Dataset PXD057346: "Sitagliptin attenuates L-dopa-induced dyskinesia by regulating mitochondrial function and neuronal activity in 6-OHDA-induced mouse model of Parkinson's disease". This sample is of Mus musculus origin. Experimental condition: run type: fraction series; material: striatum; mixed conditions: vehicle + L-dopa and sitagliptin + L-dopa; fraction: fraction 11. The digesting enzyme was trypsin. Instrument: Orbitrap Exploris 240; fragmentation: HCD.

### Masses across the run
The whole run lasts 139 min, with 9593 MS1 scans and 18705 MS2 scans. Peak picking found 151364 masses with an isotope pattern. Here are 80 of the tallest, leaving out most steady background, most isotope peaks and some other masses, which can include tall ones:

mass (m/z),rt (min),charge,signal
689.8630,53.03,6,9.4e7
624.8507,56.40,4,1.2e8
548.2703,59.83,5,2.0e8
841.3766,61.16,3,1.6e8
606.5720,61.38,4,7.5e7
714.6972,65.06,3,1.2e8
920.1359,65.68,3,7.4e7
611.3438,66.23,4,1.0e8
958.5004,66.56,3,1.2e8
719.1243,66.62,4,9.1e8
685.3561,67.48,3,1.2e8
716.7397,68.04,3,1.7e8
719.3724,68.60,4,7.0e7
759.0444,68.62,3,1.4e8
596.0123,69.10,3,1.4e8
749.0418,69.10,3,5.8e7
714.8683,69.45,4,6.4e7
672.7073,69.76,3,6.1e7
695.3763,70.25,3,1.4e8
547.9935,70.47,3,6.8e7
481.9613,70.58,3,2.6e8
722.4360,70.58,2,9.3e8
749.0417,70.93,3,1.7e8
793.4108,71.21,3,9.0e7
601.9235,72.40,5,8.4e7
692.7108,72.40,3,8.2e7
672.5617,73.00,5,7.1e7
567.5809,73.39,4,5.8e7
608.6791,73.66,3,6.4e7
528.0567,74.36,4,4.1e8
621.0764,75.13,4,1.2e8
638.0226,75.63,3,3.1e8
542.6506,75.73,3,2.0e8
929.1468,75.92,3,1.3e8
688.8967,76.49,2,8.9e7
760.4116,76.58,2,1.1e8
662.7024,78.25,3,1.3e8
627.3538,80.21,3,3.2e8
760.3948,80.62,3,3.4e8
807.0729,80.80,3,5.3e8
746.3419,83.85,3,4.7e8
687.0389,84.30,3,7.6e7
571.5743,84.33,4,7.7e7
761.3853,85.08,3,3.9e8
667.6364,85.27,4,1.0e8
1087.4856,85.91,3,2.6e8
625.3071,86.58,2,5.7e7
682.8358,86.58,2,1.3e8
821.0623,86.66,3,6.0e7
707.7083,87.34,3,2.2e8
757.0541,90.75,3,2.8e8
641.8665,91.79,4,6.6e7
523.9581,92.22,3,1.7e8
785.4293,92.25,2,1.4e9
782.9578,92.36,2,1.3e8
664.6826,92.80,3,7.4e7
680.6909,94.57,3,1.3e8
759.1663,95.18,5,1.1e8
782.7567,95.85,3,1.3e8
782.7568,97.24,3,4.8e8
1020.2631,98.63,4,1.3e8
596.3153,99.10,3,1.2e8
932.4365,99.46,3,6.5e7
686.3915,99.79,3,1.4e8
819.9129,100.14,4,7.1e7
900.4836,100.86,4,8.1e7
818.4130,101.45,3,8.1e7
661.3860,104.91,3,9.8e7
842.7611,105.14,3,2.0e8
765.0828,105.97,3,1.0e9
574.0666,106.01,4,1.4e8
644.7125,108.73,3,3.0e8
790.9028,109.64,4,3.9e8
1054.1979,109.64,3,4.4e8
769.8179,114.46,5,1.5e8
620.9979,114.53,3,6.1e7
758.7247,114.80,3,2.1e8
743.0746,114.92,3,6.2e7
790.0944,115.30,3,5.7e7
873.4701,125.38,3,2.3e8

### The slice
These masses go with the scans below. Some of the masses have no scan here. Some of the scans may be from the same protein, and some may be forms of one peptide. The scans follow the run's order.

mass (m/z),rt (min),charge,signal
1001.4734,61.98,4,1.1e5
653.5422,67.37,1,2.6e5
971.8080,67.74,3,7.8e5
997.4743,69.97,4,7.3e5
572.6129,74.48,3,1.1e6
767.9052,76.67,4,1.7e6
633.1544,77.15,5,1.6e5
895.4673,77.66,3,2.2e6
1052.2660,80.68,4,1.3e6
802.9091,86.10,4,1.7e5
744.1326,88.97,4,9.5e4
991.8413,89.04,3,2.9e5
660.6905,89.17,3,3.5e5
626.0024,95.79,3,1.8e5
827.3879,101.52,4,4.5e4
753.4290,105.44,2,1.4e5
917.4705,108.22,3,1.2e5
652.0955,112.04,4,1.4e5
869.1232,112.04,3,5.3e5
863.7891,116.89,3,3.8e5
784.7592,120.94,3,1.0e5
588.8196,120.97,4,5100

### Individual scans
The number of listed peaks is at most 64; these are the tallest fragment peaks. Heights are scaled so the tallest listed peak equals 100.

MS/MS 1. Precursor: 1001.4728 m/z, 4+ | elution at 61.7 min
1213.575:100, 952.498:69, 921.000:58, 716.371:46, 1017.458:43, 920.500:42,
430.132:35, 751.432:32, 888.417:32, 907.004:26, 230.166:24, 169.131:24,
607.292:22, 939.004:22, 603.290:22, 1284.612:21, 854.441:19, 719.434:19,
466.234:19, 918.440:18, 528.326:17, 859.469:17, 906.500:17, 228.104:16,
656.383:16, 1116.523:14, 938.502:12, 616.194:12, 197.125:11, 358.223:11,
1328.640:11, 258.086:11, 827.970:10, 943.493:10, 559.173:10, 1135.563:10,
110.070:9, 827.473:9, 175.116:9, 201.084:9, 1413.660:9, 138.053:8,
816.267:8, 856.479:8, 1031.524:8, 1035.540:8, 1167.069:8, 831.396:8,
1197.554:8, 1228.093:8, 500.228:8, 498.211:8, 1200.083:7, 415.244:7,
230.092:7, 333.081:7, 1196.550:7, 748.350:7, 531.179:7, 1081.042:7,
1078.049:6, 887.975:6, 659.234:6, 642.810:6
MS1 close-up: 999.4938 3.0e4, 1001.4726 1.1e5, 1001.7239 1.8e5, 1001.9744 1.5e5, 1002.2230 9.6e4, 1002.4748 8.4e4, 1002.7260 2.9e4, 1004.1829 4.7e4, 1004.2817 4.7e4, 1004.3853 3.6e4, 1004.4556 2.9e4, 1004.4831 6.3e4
Top hit: [TMT6plex]-QGLQM[Oxidation]DILK[TMT6plex]SEGEPC[Carbamidomethyl]GDEGAEAPVEGDIHYQR (99%)
From: Vesicular inhibitory amino acid transporter (Slc32a1, O35633)
Fragment annotation:
  175.116 y(1)+
  466.234 y(3)+
  603.290 y(4)+
  716.371 y(5)+
  831.396 y(6)+
  888.417 y(7)+
  1017.458 y(8)+
  1116.523 y(9)+
  1213.575 y(10)+
  607.292 y(10)++
  1284.612 y(11)+
  642.810 y(11)++
  1413.660 y(12)+
  358.223 b(1)+
  415.244 b(2)+
  528.326 b(3)+
  656.383 b(4)+
  918.440 b(6)+
  1031.524 b(7)+
  751.432 b(9)++
  859.469 b(11)++
  887.975 b(12)++
  952.498 b(13)++
  1081.042 b(15)++
  1167.069 b(17)++
  500.228 y(8)-H2O++
  1196.550 y(10)-NH3+
  854.441 b(6)-CH4SO+
  943.493 b(13)-H2O++
  169.131 internal-PV-CO
  197.125 internal-PV
  201.084 internal-AE
  230.092 internal-PC[Carbamidomethyl]-CO
  258.086 internal-PC[Carbamidomethyl]
  333.081 internal-C[Carbamidomethyl]GD
  430.132 internal-PC[Carbamidomethyl]GD
  498.211 internal-PVEGD
  559.173 internal-PC[Carbamidomethyl]GDE
  616.194 internal-PC[Carbamidomethyl]GDEG
  110.070 Imm-H
  230.166 tag ion
  1197.554 y(10)-NH3+ iso1

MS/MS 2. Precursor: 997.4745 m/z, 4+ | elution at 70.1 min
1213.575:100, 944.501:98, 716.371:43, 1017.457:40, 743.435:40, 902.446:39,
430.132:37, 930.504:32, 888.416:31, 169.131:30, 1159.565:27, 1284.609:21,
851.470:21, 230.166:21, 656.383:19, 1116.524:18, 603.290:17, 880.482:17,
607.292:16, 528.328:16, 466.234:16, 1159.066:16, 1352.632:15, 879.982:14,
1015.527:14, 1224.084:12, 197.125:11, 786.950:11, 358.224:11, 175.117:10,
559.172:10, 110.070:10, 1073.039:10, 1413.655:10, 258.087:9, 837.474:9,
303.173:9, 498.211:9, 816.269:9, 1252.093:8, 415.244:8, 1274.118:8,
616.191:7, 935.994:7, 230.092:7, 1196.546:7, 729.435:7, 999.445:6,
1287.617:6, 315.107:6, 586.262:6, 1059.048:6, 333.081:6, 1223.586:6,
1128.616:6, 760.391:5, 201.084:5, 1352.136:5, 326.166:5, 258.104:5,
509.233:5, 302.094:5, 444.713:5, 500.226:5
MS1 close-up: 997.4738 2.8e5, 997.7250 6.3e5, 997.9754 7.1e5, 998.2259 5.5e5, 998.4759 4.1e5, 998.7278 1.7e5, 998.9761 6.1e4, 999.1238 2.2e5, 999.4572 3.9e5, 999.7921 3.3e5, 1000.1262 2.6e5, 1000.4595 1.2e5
Compared with scan 1, the neutral mass is about 15.99 Da lighter. Shared peaks include scan 1's y(5)+, y(7)+, y(8)+, y(9)+, y(10)+, y(10)++, y(11)+ and y(12)+. Moved by the same mass, divided by the ion's charge: that scan's b(6)+ to 902.446, b(7)+ to 1015.527, b(9)++ to 743.435, b(11)++ to 851.470, b(12)++ to 879.982.
Top hit: [TMT6plex]-QGLQMDILK[TMT6plex]SEGEPC[Carbamidomethyl]GDEGAEAPVEGDIHYQR (99%)
From: Vesicular inhibitory amino acid transporter (Slc32a1, O35633)
Fragment annotation:
  175.117 y(1)+
  303.173 y(2)+
  466.234 y(3)+
  603.290 y(4)+
  716.371 y(5)+
  888.416 y(7)+
  444.713 y(7)++
  1017.457 y(8)+
  509.233 y(8)++
  1116.524 y(9)+
  1213.575 y(10)+
  607.292 y(10)++
  1284.609 y(11)+
  1413.655 y(12)+
  358.224 b(1)+
  415.244 b(2)+
  528.328 b(3)+
  656.383 b(4)+
  902.446 b(6)+
  1015.527 b(7)+
  1128.616 b(8)+
  743.435 b(9)++
  786.950 b(10)++
  851.470 b(11)++
  879.982 b(12)++
  944.501 b(13)++
  1073.039 b(15)++
  1159.066 b(17)++
  1223.586 b(18)++
  1252.093 b(19)++
  1287.617 b(20)++
  1352.136 b(21)++
  586.262 y(4)-NH3+
  999.445 y(8)-H2O+
  500.226 y(8)-H2O++
  1196.546 y(10)-NH3+
  935.994 b(13)-NH3++
  169.131 internal-PV-CO
  197.125 internal-PV
  201.084 internal-AE
  230.092 internal-PC[Carbamidomethyl]-CO
  258.087 internal-PC[Carbamidomethyl]
  258.104 internal-EGA
  302.094 internal-GDE
  315.107 internal-PC[Carbamidomethyl]G
  326.166 internal-PVE
  333.081 internal-C[Carbamidomethyl]GD
  430.132 internal-PC[Carbamidomethyl]GD
  498.211 internal-PVEGD
  559.172 internal-PC[Carbamidomethyl]GDE
  616.191 internal-PC[Carbamidomethyl]GDEG
  110.070 Imm-H
  230.166 tag ion
  880.482 b(12)++ iso1
  1159.565 b(17)++ iso1
  1224.084 b(18)++ iso1
  1352.632 b(21)++ iso1

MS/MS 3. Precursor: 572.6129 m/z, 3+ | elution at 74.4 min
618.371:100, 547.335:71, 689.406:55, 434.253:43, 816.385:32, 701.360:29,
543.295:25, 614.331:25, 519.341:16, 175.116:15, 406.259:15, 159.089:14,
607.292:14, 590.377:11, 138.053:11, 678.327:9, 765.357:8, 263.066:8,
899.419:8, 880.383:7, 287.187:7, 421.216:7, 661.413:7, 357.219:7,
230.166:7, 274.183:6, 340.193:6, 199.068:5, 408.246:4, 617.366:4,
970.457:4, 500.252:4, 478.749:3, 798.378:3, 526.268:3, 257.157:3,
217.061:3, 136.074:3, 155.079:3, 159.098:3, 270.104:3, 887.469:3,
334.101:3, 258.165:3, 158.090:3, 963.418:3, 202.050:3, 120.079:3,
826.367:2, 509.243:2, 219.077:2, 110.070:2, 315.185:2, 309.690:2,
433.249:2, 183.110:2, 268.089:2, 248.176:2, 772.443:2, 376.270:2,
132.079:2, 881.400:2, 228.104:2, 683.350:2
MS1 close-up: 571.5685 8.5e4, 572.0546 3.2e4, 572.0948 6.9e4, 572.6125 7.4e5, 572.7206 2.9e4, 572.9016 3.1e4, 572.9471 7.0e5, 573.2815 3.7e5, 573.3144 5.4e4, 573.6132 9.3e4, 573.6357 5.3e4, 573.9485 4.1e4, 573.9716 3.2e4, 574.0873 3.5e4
Top hit: [TMT6plex]-GFLAAM[Oxidation]DSAWM[Oxidation]VR (99%)
From: [F-actin]-monooxygenase MICAL3 (Mical3, Q8CJ19)
Fragment annotation:
  175.116 y(1)+
  274.183 y(2)+
  421.216 y(3)+
  607.292 y(4)+
  678.327 y(5)+
  765.357 y(6)+
  880.383 y(7)+
  287.187 b(1)+
  434.253 b(2)+
  547.335 b(3)+
  618.371 b(4)+
  689.406 b(5)+
  158.090 y(1)-NH3+
  257.157 y(2)-NH3+
  357.219 y(3)-CH4SO+
  543.295 y(4)-CH4SO+
  614.331 y(5)-CH4SO+
  701.360 y(6)-CH4SO+
  816.385 y(7)-CH4SO+
  963.418 y(8)-CH4SO+
  772.443 b(6)-CH4SO+
  887.469 b(7)-CH4SO+
  406.259 a(2)+
  519.341 a(3)+
  590.377 a(4)+
  661.413 a(5)+
  219.077 internal-AM[Oxidation]
  263.066 internal-M[Oxidation]D
  334.101 internal-AM[Oxidation]D
  120.079 Imm-F
  159.089 Imm-W
  230.166 tag ion

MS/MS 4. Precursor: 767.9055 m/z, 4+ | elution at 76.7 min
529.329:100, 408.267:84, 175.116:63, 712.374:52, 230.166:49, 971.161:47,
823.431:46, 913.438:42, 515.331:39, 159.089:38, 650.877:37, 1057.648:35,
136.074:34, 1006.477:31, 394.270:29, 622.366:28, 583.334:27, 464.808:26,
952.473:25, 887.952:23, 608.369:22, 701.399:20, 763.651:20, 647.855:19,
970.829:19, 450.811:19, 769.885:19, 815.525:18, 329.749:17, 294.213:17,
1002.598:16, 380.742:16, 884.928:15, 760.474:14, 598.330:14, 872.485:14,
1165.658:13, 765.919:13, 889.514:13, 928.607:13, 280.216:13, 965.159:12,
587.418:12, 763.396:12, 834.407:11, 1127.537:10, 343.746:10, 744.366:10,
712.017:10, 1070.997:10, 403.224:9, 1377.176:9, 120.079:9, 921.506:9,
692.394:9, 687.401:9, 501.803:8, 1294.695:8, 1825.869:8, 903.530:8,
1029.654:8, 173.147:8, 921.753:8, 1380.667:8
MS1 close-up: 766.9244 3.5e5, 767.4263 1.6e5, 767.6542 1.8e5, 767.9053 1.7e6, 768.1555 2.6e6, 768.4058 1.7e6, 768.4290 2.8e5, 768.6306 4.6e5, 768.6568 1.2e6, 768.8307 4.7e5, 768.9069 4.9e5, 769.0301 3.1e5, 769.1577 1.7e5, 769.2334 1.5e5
Top hit: [TMT6plex]-K[TMT6plex]VELEWGTEDEEYLEK[TMT6plex]VER (99%)
From: Histone deacetylase 11 (Hdac11, Q91WA3)
Fragment annotation:
  175.116 y(1)+
  403.224 y(3)+
  760.474 y(4)+
  380.742 y(4)++
  889.514 y(5)+
  1002.598 y(6)+
  501.803 y(6)++
  1165.658 y(7)+
  583.334 y(7)++
  1294.695 y(8)+
  647.855 y(8)++
  712.374 y(9)++
  769.885 y(10)++
  834.407 y(11)++
  884.928 y(12)++
  1825.869 y(13)+
  913.438 y(13)++
  1006.477 y(14)++
  1070.997 y(15)++
  1127.537 y(16)++
  587.418 b(1)+
  294.213 b(1)++
  343.746 b(2)++
  815.525 b(3)+
  408.267 b(3)++
  928.607 b(4)+
  464.808 b(4)++
  1057.648 b(5)+
  529.329 b(5)++
  622.366 b(6)++
  650.877 b(7)++
  701.399 b(8)++
  765.919 b(9)++
  823.431 b(10)++
  887.952 b(11)++
  952.473 b(12)++
  872.485 y(5)-NH3+
  692.394 b(8)-H2O++
  1029.654 a(5)+
  763.396 p-H2O++++
  763.651 p-NH3++++
  136.074 Imm-Y
  159.089 Imm-W
  230.166 tag ion

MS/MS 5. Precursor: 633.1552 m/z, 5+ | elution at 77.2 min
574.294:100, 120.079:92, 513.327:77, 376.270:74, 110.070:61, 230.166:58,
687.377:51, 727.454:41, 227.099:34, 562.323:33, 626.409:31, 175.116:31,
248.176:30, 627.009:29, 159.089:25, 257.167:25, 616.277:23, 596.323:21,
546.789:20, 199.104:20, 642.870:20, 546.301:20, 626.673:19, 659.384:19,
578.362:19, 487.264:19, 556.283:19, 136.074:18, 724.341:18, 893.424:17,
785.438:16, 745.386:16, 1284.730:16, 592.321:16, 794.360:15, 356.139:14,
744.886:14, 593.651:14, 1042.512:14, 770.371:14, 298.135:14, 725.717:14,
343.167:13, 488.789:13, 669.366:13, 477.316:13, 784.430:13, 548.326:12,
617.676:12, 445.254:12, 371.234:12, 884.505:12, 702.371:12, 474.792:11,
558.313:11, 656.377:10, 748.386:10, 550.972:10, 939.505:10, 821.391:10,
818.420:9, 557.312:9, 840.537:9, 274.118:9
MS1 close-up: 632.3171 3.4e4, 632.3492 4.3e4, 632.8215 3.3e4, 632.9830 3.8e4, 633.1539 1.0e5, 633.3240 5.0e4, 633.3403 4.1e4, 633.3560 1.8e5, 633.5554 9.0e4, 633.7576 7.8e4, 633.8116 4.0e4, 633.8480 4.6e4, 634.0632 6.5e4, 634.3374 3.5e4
Top hit: [TMT6plex]-EAGSIPEELHK[TMT6plex]EVPEAFLTLHK[TMT6plex] (99%)
From: Alpha-ketoglutarate-dependent dioxygenase FTO (Fto, Q8BGW1)
Fragment annotation:
  376.270 y(1)+
  513.327 y(2)+
  257.167 y(2)++
  626.409 y(3)+
  727.454 y(4)+
  840.537 y(5)+
  1284.730 y(9)+
  642.870 y(9)++
  487.264 b(3)+
  574.294 b(4)+
  687.377 b(5)+
  784.430 b(6)+
  1042.512 b(8)+
  593.651 b(12)+++
  939.505 b(13)++
  626.673 b(13)+++
  725.717 b(16)+++
  556.283 b(4)-H2O+
  669.366 b(5)-H2O+
  546.301 a(4)+
  659.384 a(5)+
  199.104 internal-PE-CO
  227.099 internal-PE
  298.135 internal-PEA
  356.139 internal-PEE
  110.070 Imm-H
  120.079 Imm-F
  230.166 tag ion
  627.009 b(13)+++ iso1

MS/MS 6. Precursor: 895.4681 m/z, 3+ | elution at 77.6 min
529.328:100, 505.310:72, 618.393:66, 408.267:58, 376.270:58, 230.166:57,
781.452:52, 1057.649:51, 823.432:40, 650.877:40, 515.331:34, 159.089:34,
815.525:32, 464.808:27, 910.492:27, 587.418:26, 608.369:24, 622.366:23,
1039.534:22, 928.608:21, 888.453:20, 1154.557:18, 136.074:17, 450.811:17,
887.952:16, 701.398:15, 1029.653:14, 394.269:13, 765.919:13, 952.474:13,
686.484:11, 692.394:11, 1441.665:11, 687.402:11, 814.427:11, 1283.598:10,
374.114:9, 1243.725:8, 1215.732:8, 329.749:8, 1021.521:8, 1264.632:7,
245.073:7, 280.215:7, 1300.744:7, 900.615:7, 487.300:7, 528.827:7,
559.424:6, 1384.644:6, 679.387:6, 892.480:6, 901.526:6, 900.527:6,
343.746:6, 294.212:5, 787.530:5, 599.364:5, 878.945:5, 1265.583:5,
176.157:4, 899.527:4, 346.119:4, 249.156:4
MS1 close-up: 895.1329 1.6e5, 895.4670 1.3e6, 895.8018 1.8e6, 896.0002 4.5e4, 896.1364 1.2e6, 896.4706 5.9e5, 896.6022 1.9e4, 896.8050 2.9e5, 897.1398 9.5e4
Compared with scan 4, this peptide measures about 384.21 Da lighter. Recurring here: scan 4's b(5)++, b(6)++, b(7)++, b(8)++, b(9)++, b(10)++, b(11)++ and b(12)++. Moved by the same mass: that scan's y(4)+ to 376.270 (y(1)+ here), y(5)+ to 505.310 (y(2)+ here), y(6)+ to 618.393 (y(3)+ here), y(7)+ to 781.452 (y(4)+ here), y(8)+ to 910.492 (y(5)+ here).
Top hit: [TMT6plex]-K[TMT6plex]VELEWGTEDEEYLEK[TMT6plex] (99%)
From: Histone deacetylase 11 (Hdac11, Q91WA3)
Fragment annotation:
  376.270 y(1)+
  505.310 y(2)+
  618.393 y(3)+
  781.452 y(4)+
  910.492 y(5)+
  1039.534 y(6)+
  1154.557 y(7)+
  1283.598 y(8)+
  1384.644 y(9)+
  1441.665 y(10)+
  587.418 b(1)+
  294.212 b(1)++
  686.484 b(2)+
  343.746 b(2)++
  815.525 b(3)+
  408.267 b(3)++
  928.608 b(4)+
  464.808 b(4)++
  1057.649 b(5)+
  529.328 b(5)++
  1243.725 b(6)+
  622.366 b(6)++
  1300.744 b(7)+
  650.877 b(7)++
  701.398 b(8)++
  765.919 b(9)++
  823.432 b(10)++
  887.952 b(11)++
  952.474 b(12)++
  487.300 y(2)-H2O+
  892.480 y(5)-H2O+
  1021.521 y(6)-H2O+
  1265.583 y(8)-H2O+
  692.394 b(8)-H2O++
  814.427 b(10)-H2O++
  878.945 b(11)-H2O++
  559.424 a(1)+
  787.530 a(3)+
  900.615 a(4)+
  1029.653 a(5)+
  1215.732 a(6)+
  245.073 internal-ED
  346.119 internal-TED
  374.114 internal-EDE
  136.074 Imm-Y
  159.089 Imm-W
  230.166 tag ion
  888.453 b(11)++ iso1

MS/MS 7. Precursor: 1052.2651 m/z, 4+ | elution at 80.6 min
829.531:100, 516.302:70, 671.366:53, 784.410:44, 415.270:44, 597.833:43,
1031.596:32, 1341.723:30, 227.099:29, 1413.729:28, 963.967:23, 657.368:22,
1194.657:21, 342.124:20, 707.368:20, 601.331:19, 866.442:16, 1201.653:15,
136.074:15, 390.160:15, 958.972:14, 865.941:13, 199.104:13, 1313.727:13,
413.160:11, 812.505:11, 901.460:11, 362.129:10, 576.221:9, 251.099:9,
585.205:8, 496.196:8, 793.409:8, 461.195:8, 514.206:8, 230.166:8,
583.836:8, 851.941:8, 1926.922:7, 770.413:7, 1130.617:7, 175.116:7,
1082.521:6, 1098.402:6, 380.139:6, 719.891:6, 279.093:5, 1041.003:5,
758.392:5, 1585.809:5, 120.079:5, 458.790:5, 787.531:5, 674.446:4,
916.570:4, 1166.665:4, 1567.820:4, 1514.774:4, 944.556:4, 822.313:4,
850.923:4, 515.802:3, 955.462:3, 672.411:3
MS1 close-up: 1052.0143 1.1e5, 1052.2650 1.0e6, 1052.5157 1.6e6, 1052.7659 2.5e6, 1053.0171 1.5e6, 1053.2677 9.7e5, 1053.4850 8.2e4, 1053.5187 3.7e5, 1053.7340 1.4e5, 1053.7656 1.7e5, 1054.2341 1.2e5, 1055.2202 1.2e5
Top hit: [TMT6plex]-SK[TMT6plex]IEDYFPEYAN[Deamidated]YTVPEDATPDAGEDPK[TMT6plex]VTR (90%)
From: Guanine nucleotide-binding protein G(olf) subunit alpha (Gnal, Q8CGK7)
Fragment annotation:
  175.116 y(1)+
  829.531 y(5)+
  415.270 y(5)++
  944.556 y(6)+
  1130.617 y(8)+
  1201.653 y(9)+
  601.331 y(9)++
  1413.729 y(11)+
  707.368 y(11)++
  1514.774 y(12)+
  1585.809 y(13)+
  793.409 y(13)++
  850.923 y(14)++
  1926.922 y(16)+
  963.967 y(16)++
  674.446 b(2)+
  787.531 b(3)+
  916.570 b(4)+
  458.790 b(4)++
  1031.596 b(5)+
  516.302 b(5)++
  1194.657 b(6)+
  597.833 b(6)++
  1341.723 b(7)+
  671.366 b(7)++
  719.891 b(8)++
  1567.820 b(9)+
  784.410 b(9)++
  865.941 b(10)++
  901.460 b(11)++
  958.972 b(12)++
  812.505 y(5)-NH3+
  955.462 y(16)-NH3++
  1082.521 b(14)-NH3++
  1166.665 a(6)+
  1313.727 a(7)+
  199.104 internal-TP
  227.099 internal-PE
  251.099 internal-DY-CO
  279.093 internal-DY
  342.124 internal-PED
  362.129 internal-N[Deamidated]YT-H2O
  380.139 internal-N[Deamidated]YT
  390.160 internal-PEY
  413.160 internal-PEDA
  461.195 internal-PEYA
  514.206 internal-PEDAT
  576.221 internal-PEYAN[Deamidated]
  585.205 internal-PDAGED
  120.079 Imm-F
  136.074 Imm-Y
  230.166 tag ion
  866.442 b(10)++ iso1

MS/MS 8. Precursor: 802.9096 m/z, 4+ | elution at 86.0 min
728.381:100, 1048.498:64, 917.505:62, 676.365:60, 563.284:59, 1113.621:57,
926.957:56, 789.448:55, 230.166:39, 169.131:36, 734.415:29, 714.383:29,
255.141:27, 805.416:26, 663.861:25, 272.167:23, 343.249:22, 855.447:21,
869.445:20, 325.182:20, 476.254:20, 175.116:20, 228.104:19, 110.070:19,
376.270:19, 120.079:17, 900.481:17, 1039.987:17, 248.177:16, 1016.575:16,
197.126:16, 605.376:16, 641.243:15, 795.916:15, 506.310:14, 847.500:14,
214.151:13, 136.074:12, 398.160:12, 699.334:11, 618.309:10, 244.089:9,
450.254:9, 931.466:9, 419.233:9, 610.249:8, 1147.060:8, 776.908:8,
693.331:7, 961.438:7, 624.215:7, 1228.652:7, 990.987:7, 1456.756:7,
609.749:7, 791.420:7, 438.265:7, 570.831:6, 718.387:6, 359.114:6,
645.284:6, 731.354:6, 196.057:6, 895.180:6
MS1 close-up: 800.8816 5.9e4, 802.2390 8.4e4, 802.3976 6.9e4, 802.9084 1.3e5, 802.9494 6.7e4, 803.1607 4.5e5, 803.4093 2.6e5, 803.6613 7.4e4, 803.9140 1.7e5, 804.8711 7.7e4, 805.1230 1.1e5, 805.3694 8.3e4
Top hit: [TMT6plex]-LYVELHRGEEPGQDQDPVQLLSGFPR (99%)
From: UBX domain-containing protein 1 (Ubxn1, Q922Y1)
Fragment annotation:
  175.116 y(1)+
  272.167 y(2)+
  419.233 y(3)+
  476.254 y(4)+
  563.284 y(5)+
  676.365 y(6)+
  789.448 y(7)+
  917.505 y(8)+
  1016.575 y(9)+
  1113.621 y(10)+
  1228.652 y(11)+
  343.249 b(1)+
  506.310 b(2)+
  605.376 b(3)+
  734.415 b(4)+
  847.500 b(5)+
  570.831 b(7)++
  663.861 b(9)++
  728.381 b(10)++
  776.908 b(11)++
  805.416 b(12)++
  869.445 b(13)++
  926.957 b(14)++
  618.309 b(14)+++
  990.987 b(15)++
  1048.498 b(16)++
  699.334 b(16)+++
  255.141 y(2)-NH3+
  900.481 y(8)-NH3+
  450.254 y(8)-H2O++
  1039.987 b(16)-NH3++
  169.131 internal-PV-CO
  197.126 internal-PV
  244.089 internal-QD
  325.182 internal-PVQ
  359.114 internal-DQD
  398.160 internal-PGQD
  438.265 internal-PVQL
  641.243 internal-PGQDQD
  110.070 Imm-H
  120.079 Imm-F
  136.074 Imm-Y
  230.166 tag ion

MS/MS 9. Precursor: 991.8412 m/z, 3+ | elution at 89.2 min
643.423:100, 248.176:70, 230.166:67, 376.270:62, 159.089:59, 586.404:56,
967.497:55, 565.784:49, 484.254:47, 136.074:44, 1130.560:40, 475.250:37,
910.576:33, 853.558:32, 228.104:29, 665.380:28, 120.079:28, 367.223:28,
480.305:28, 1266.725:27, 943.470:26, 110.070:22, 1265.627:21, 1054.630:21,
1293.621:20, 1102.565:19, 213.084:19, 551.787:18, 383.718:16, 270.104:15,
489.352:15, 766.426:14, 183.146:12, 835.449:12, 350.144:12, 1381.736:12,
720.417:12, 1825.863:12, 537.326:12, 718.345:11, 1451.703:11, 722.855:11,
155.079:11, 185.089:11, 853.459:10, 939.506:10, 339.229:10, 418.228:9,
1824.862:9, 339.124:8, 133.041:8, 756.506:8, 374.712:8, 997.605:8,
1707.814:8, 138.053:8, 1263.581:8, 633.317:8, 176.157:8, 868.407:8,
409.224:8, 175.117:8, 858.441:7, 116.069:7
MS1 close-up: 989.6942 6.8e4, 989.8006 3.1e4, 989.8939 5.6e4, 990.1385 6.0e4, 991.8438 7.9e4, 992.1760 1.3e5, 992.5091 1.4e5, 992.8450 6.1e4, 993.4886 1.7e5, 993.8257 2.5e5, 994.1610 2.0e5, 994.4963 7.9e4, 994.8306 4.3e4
Top hit: [TMT6plex]-HLGQTSNYYWIDPDGSGPLGPLK[TMT6plex] (99%)
From: Contactin-associated protein-like 2 (Cntnap2, Q9CPW0)
Fragment annotation:
  376.270 y(1)+
  489.352 y(2)+
  586.404 y(3)+
  643.423 y(4)+
  756.506 y(5)+
  853.558 y(6)+
  910.576 y(7)+
  997.605 y(8)+
  1054.630 y(9)+
  1381.736 y(12)+
  367.223 b(1)+
  480.305 b(2)+
  537.326 b(3)+
  665.380 b(4)+
  766.426 b(5)+
  383.718 b(5)++
  853.459 b(6)+
  967.497 b(7)+
  484.254 b(7)++
  1130.560 b(8)+
  565.784 b(8)++
  1293.621 b(9)+
  1707.814 b(12)+
  374.712 b(5)-H2O++
  835.449 b(6)-H2O+
  418.228 b(6)-H2O++
  475.250 b(7)-H2O++
  339.229 a(1)+
  939.506 a(7)+
  1102.565 a(8)+
  1265.627 a(9)+
  155.079 internal-GP
  185.089 internal-DP-CO
  213.084 internal-DP
  270.104 internal-PDG
  350.144 internal-YW
  110.070 Imm-H
  136.074 Imm-Y
  159.089 Imm-W
  230.166 tag ion

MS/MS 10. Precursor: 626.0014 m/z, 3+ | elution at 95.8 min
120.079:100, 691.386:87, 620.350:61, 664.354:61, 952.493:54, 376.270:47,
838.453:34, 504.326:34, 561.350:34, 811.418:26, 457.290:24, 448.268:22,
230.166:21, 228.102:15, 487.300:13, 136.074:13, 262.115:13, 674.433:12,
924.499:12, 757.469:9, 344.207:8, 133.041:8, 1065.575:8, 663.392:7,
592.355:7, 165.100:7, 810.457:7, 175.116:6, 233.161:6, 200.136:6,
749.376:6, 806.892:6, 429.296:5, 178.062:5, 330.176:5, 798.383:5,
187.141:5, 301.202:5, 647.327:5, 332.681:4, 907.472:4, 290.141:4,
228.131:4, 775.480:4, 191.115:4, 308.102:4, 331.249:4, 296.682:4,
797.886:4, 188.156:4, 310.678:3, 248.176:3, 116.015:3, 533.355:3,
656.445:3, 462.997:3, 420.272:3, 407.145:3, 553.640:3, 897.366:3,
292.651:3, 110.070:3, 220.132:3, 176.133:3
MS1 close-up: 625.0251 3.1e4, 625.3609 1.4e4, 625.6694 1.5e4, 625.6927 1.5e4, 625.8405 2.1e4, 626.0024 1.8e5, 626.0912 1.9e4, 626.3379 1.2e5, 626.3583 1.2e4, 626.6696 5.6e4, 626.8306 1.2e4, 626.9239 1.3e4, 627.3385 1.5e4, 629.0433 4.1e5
Top hit: [TMT6plex]-NLYAFNLFC[Carbamidomethyl]QK[TMT6plex] (99%)
From: Vam6/Vps39-like protein (Vps39, Q8R5L3)
Fragment annotation:
  376.270 y(1)+
  504.326 y(2)+
  664.354 y(3)+
  332.681 y(3)++
  811.418 y(4)+
  924.499 y(5)+
  344.207 b(1)+
  457.290 b(2)+
  620.350 b(3)+
  691.386 b(4)+
  838.453 b(5)+
  952.493 b(6)+
  1065.575 b(7)+
  487.300 y(2)-NH3+
  647.327 y(3)-NH3+
  907.472 y(5)-NH3+
  429.296 a(2)+
  592.355 a(3)+
  663.392 a(4)+
  810.457 a(5)+
  200.136 internal-NL-CO
  228.131 internal-NL
  262.115 internal-FN
  308.102 internal-FC[Carbamidomethyl]
  120.079 Imm-F
  133.041 Imm-C(cam)
  136.074 Imm-Y
  230.166 tag ion

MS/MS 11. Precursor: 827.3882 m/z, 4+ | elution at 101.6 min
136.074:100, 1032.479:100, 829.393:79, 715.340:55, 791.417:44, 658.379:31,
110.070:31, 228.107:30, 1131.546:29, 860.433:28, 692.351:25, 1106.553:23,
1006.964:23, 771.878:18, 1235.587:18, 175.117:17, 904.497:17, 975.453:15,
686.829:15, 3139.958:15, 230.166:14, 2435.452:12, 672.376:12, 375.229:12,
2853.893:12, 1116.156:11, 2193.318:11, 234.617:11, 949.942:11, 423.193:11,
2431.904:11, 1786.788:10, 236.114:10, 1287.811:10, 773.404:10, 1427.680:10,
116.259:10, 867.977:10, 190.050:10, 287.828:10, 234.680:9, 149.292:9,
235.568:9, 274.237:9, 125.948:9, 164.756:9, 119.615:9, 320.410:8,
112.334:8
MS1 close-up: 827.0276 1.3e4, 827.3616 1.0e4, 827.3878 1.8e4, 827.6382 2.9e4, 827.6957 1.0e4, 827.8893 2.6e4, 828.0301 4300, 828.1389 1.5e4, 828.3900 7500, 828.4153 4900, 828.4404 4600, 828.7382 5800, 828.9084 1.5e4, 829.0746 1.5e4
Top hit: [TMT6plex]-FWEVISDEHGIDPSGNYVGDSDLQLER (99%)
From: Tubulin beta-3 chain (Tubb3, Q9ERD7)
Fragment annotation:
  175.117 y(1)+
  658.379 y(5)+
  773.404 y(6)+
  860.433 y(7)+
  975.453 y(8)+
  1032.479 y(9)+
  1131.546 y(10)+
  692.351 b(3)+
  791.417 b(4)+
  904.497 b(5)+
  1106.553 b(7)+
  1235.587 b(8)+
  686.829 b(9)++
  715.340 b(10)++
  771.878 b(11)++
  829.393 b(12)++
  949.942 b(15)++
  1006.964 b(16)++
  423.193 internal-HGID
  110.070 Imm-H
  136.074 Imm-Y
  230.166 tag ion

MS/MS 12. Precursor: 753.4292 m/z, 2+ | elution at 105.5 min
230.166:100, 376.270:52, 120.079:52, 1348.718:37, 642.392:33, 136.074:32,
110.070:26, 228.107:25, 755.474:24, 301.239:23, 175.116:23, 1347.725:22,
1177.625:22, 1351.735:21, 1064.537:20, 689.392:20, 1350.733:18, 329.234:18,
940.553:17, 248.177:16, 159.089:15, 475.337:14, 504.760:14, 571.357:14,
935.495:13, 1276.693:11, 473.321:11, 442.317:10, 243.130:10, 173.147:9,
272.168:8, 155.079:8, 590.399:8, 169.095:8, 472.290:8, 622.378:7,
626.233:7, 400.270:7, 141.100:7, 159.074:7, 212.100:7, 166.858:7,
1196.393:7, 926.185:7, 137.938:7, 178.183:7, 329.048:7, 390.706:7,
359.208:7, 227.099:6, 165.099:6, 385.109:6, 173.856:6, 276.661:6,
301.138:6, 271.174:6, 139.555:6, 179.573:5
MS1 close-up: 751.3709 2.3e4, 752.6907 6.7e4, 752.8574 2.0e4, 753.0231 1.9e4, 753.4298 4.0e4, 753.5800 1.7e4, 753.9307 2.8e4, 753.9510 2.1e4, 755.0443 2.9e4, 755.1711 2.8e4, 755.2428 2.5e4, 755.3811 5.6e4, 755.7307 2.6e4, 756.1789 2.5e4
Top hit: [TMT6plex]-VIEALQGMFIR (99%)
From: HECT-type E3 ubiquitin transferase (Herc1, E9PZP8)
Fragment annotation:
  175.116 y(1)+
  935.495 y(8)+
  1064.537 y(9)+
  1177.625 y(10)+
  329.234 b(1)+
  442.317 b(2)+
  571.357 b(3)+
  642.392 b(4)+
  755.474 b(5)+
  940.553 b(7)+
  271.174 y(2)-NH3+
  301.239 a(1)+
  120.079 Imm-F
  230.166 tag ion

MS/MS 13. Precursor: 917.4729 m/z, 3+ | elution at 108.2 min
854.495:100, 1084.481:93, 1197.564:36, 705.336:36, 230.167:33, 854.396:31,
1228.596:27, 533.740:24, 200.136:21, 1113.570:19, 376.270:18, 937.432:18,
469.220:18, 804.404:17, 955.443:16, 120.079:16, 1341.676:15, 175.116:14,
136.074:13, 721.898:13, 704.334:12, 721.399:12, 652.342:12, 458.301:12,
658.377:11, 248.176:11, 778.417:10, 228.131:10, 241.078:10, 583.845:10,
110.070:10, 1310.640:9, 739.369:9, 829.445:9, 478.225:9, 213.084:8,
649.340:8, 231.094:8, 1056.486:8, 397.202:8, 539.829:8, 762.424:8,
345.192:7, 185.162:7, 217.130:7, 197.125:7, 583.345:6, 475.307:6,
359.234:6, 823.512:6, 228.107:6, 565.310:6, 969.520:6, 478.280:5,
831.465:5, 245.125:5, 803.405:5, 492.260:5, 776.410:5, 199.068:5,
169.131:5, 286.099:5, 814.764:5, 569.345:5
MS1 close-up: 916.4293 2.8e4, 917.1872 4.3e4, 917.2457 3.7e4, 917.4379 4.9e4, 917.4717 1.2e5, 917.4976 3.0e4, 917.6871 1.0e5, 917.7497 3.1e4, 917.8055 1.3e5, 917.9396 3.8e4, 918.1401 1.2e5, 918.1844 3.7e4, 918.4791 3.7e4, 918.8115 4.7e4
Top hit: [TMT6plex]-TFSSSDTELLVLN[Deamidated]GSDPVAEVAIR (90%)
From: C2 domain-containing protein 2 (C2cd2, E9Q3C1)
Fragment annotation:
  175.116 y(1)+
  359.234 y(3)+
  458.301 y(4)+
  658.377 y(6)+
  854.495 y(8)+
  969.520 y(9)+
  1113.570 y(11)+
  1228.596 y(12)+
  1341.676 y(13)+
  478.280 b(2)+
  565.310 b(3)+
  652.342 b(4)+
  739.369 b(5)+
  854.396 b(6)+
  955.443 b(7)+
  1084.481 b(8)+
  1197.564 b(9)+
  1310.640 b(10)+
  937.432 b(7)-H2O+
  1056.486 a(8)+
  169.131 internal-PV-CO
  197.125 internal-PV
  213.084 internal-DP
  231.094 internal-TE
  397.202 internal-PVAE
  120.079 Imm-F
  230.167 tag ion

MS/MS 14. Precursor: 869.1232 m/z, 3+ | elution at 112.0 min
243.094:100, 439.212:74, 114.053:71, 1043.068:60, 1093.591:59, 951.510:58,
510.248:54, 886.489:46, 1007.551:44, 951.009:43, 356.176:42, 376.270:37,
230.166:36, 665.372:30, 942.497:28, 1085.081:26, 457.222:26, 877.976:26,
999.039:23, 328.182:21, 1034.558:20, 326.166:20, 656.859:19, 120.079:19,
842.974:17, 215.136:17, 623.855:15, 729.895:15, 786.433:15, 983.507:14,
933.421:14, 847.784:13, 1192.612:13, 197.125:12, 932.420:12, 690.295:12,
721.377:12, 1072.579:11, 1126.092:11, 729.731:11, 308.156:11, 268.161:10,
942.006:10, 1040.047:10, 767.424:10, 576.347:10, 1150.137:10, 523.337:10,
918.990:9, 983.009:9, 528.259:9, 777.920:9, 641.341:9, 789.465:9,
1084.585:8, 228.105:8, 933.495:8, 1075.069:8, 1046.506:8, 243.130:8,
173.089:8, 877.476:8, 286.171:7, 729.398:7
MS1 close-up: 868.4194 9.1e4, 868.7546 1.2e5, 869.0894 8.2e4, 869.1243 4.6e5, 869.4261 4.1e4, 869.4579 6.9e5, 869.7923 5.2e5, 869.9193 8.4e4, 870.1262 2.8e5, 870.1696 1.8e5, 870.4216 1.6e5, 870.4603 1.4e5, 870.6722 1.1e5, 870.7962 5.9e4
Top hit: [Acetyl]-AELTALESLIEM[Oxidation]GFPRGRAEK[TMT6plex] (99%)
From: UBX domain-containing protein 1 (Ubxn1, Q922Y1)
Fragment annotation:
  376.270 y(1)+
  576.347 y(3)+
  789.465 y(5)+
  623.855 y(9)++
  983.009 y(15)++
  1075.069 y(17)++
  114.053 b(1)+
  243.094 b(2)+
  356.176 b(3)+
  457.222 b(4)+
  528.259 b(5)+
  641.341 b(6)+
  951.009 y(15)-CH4SO++
  1043.068 y(17)-CH4SO++
  439.212 b(4)-H2O+
  510.248 b(5)-H2O+
  328.182 a(3)+
  847.784 p-CH4SO+++
  268.161 internal-LTA-H2O
  286.171 internal-LTA
  120.079 Imm-F
  230.166 tag ion
  951.510 y(15)-CH4SO++ iso1
  983.507 y(15)++ iso1

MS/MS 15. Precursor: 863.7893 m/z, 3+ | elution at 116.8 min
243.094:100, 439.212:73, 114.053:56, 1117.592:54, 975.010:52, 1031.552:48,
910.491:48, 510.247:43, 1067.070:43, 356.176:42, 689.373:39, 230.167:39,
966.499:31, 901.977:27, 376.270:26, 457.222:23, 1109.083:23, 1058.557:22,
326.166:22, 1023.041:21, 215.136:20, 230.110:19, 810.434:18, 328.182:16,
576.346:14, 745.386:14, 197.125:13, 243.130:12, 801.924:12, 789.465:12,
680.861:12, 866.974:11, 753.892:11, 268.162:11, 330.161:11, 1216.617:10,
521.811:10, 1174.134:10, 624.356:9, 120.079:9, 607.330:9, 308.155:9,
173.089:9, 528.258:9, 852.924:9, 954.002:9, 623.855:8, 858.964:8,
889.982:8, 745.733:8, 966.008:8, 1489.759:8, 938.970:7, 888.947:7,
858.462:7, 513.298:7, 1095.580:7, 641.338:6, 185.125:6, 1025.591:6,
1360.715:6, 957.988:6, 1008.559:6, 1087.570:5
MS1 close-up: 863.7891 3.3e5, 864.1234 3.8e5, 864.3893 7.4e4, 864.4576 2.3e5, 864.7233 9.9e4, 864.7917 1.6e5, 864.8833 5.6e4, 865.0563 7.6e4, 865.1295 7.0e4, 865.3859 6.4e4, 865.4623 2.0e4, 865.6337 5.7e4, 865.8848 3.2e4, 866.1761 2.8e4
Compared with scan 14, the neutral mass is about 16.00 Da lighter. Recurring here: that scan's b(3)+, b(4)+, b(5)+, b(6)+, y(1)+, y(3)+, y(5)+ and y(9)++. Moved by the same mass, divided by the ion's charge: scan 14's y(15)++ to 975.010, y(17)++ to 1067.070.
Top hit: [Acetyl]-AELTALESLIEMGFPRGRAEK[TMT6plex] (99%)
From: UBX domain-containing protein 1 (Ubxn1, Q922Y1)
Fragment annotation:
  376.270 y(1)+
  576.346 y(3)+
  789.465 y(5)+
  521.811 y(7)++
  623.855 y(9)++
  689.373 y(10)++
  753.892 y(11)++
  810.434 y(12)++
  866.974 y(13)++
  910.491 y(14)++
  975.010 y(15)++
  1031.552 y(16)++
  1067.070 y(17)++
  1117.592 y(18)++
  1174.134 y(19)++
  114.053 b(1)+
  243.094 b(2)+
  356.176 b(3)+
  457.222 b(4)+
  528.258 b(5)+
  641.338 b(6)+
  1025.591 y(7)-NH3+
  513.298 y(7)-NH3++
  1360.715 y(10)-NH3+
  680.861 y(10)-NH3++
  1489.759 y(11)-NH3+
  745.386 y(11)-NH3++
  801.924 y(12)-NH3++
  858.462 y(13)-NH3++
  901.977 y(14)-NH3++
  966.008 y(15)-H2O++
  966.499 y(15)-NH3++
  1023.041 y(16)-NH3++
  1058.557 y(17)-NH3++
  1109.083 y(18)-NH3++
  439.212 b(4)-H2O+
  510.247 b(5)-H2O+
  328.182 a(3)+
  173.089 internal-TA
  185.125 internal-AL
  197.125 internal-LT-H2O
  215.136 internal-LT
  243.130 internal-EL
  330.161 internal-LES
  120.079 Imm-F
  230.167 tag ion
  624.356 y(9)++ iso1
  858.964 y(13)-NH3++ iso1

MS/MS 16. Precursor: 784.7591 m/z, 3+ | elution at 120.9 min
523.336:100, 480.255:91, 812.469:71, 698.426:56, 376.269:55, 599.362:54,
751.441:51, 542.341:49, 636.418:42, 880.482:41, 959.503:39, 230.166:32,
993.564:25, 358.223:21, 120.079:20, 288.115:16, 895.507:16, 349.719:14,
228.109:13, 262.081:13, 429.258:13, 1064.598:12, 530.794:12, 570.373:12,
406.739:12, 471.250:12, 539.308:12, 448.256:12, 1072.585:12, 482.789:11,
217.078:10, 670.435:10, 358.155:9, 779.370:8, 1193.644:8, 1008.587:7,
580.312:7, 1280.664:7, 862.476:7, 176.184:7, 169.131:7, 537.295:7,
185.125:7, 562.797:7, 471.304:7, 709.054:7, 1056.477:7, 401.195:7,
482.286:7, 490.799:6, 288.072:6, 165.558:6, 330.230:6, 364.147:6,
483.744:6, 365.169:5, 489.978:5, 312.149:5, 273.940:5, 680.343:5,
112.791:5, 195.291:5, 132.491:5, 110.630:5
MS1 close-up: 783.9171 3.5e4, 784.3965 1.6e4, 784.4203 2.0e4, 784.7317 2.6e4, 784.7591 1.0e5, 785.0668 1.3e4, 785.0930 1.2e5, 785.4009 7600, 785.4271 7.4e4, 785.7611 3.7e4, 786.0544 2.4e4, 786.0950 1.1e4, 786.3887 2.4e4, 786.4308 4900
Top hit: [TMT6plex]-QALGVNM[Oxidation]LSEALEDLFK[TMT6plex] (99%)
From: C2 domain-containing protein 2 (C2cd2, E9Q3C1)
Fragment annotation:
  376.269 y(1)+
  523.336 y(2)+
  636.418 y(3)+
  751.441 y(4)+
  880.482 y(5)+
  993.564 y(6)+
  1064.598 y(7)+
  1193.644 y(8)+
  1280.664 y(9)+
  358.223 b(1)+
  429.258 b(2)+
  542.341 b(3)+
  599.362 b(4)+
  698.426 b(5)+
  812.469 b(6)+
  959.503 b(7)+
  1072.585 b(8)+
  862.476 y(5)-H2O+
  895.507 b(7)-CH4SO+
  1008.587 b(8)-CH4SO+
  330.230 a(1)+
  670.435 a(5)+
  185.125 internal-AL
  217.078 internal-SE
  262.081 internal-NM[Oxidation]
  288.115 internal-SEA
  358.155 internal-LED
  401.195 internal-LSEA
  120.079 Imm-F
  230.166 tag ion

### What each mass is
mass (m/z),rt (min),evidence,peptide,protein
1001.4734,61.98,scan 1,[TMT6plex]-QGLQM[Oxidation]DILK[TMT6plex]SEGEPC[Carbamidomethyl]GDEGAEAPVEGDIHYQR,Slc32a1
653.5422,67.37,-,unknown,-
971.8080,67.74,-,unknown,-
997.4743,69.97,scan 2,[TMT6plex]-QGLQMDILK[TMT6plex]SEGEPC[Carbamidomethyl]GDEGAEAPVEGDIHYQR,Slc32a1
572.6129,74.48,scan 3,[TMT6plex]-GFLAAM[Oxidation]DSAWM[Oxidation]VR,Mical3
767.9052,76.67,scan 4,[TMT6plex]-K[TMT6plex]VELEWGTEDEEYLEK[TMT6plex]VER,Hdac11
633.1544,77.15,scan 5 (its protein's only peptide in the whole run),[TMT6plex]-EAGSIPEELHK[TMT6plex]EVPEAFLTLHK[TMT6plex],Fto (rests on one peptide)
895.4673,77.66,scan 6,[TMT6plex]-K[TMT6plex]VELEWGTEDEEYLEK[TMT6plex],Hdac11
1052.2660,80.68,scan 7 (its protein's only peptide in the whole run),[TMT6plex]-SK[TMT6plex]IEDYFPEYAN[Deamidated]YTVPEDATPDAGEDPK[TMT6plex]VTR,Gnal (rests on one peptide)
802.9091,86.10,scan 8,[TMT6plex]-LYVELHRGEEPGQDQDPVQLLSGFPR,Ubxn1
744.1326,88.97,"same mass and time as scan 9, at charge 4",[TMT6plex]-HLGQTSNYYWIDPDGSGPLGPLK[TMT6plex],Cntnap2
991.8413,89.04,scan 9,[TMT6plex]-HLGQTSNYYWIDPDGSGPLGPLK[TMT6plex],Cntnap2
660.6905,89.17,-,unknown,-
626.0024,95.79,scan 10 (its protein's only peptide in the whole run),[TMT6plex]-NLYAFNLFC[Carbamidomethyl]QK[TMT6plex],Vps39 (rests on one peptide)
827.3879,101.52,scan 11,[TMT6plex]-FWEVISDEHGIDPSGNYVGDSDLQLER,Tubb3
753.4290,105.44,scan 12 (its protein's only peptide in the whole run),[TMT6plex]-VIEALQGMFIR,Herc1 (rests on one peptide)
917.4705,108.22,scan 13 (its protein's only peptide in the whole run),[TMT6plex]-TFSSSDTELLVLN[Deamidated]GSDPVAEVAIR,C2cd2 (rests on one peptide)
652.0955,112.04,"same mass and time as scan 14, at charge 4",[Acetyl]-AELTALESLIEM[Oxidation]GFPRGRAEK[TMT6plex],Ubxn1
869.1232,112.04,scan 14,[Acetyl]-AELTALESLIEM[Oxidation]GFPRGRAEK[TMT6plex],Ubxn1
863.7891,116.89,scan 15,[Acetyl]-AELTALESLIEMGFPRGRAEK[TMT6plex],Ubxn1
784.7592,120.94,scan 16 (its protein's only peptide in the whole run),[TMT6plex]-QALGVNM[Oxidation]LSEALEDLFK[TMT6plex],C2cd2 (rests on one peptide)
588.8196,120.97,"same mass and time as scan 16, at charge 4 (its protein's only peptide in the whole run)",[TMT6plex]-QALGVNM[Oxidation]LSEALEDLFK[TMT6plex],C2cd2 (rests on one peptide)

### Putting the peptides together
- Scans 4 and 6: 2 peptides of Histone deacetylase 11 (Hdac11, Q91WA3). These scans cover residues 222-240 of its 347 residues.
- Scans 8, 14 and 15: 2 peptides of UBX domain-containing protein 1 (Ubxn1, Q922Y1). These scans cover residues 2-22 and 241-266 of its 297 residues.
- Scans 13 and 16: 2 peptides of C2 domain-containing protein 2 (C2cd2, E9Q3C1). These scans cover residues 197-213 and 466-489 of its 696 residues.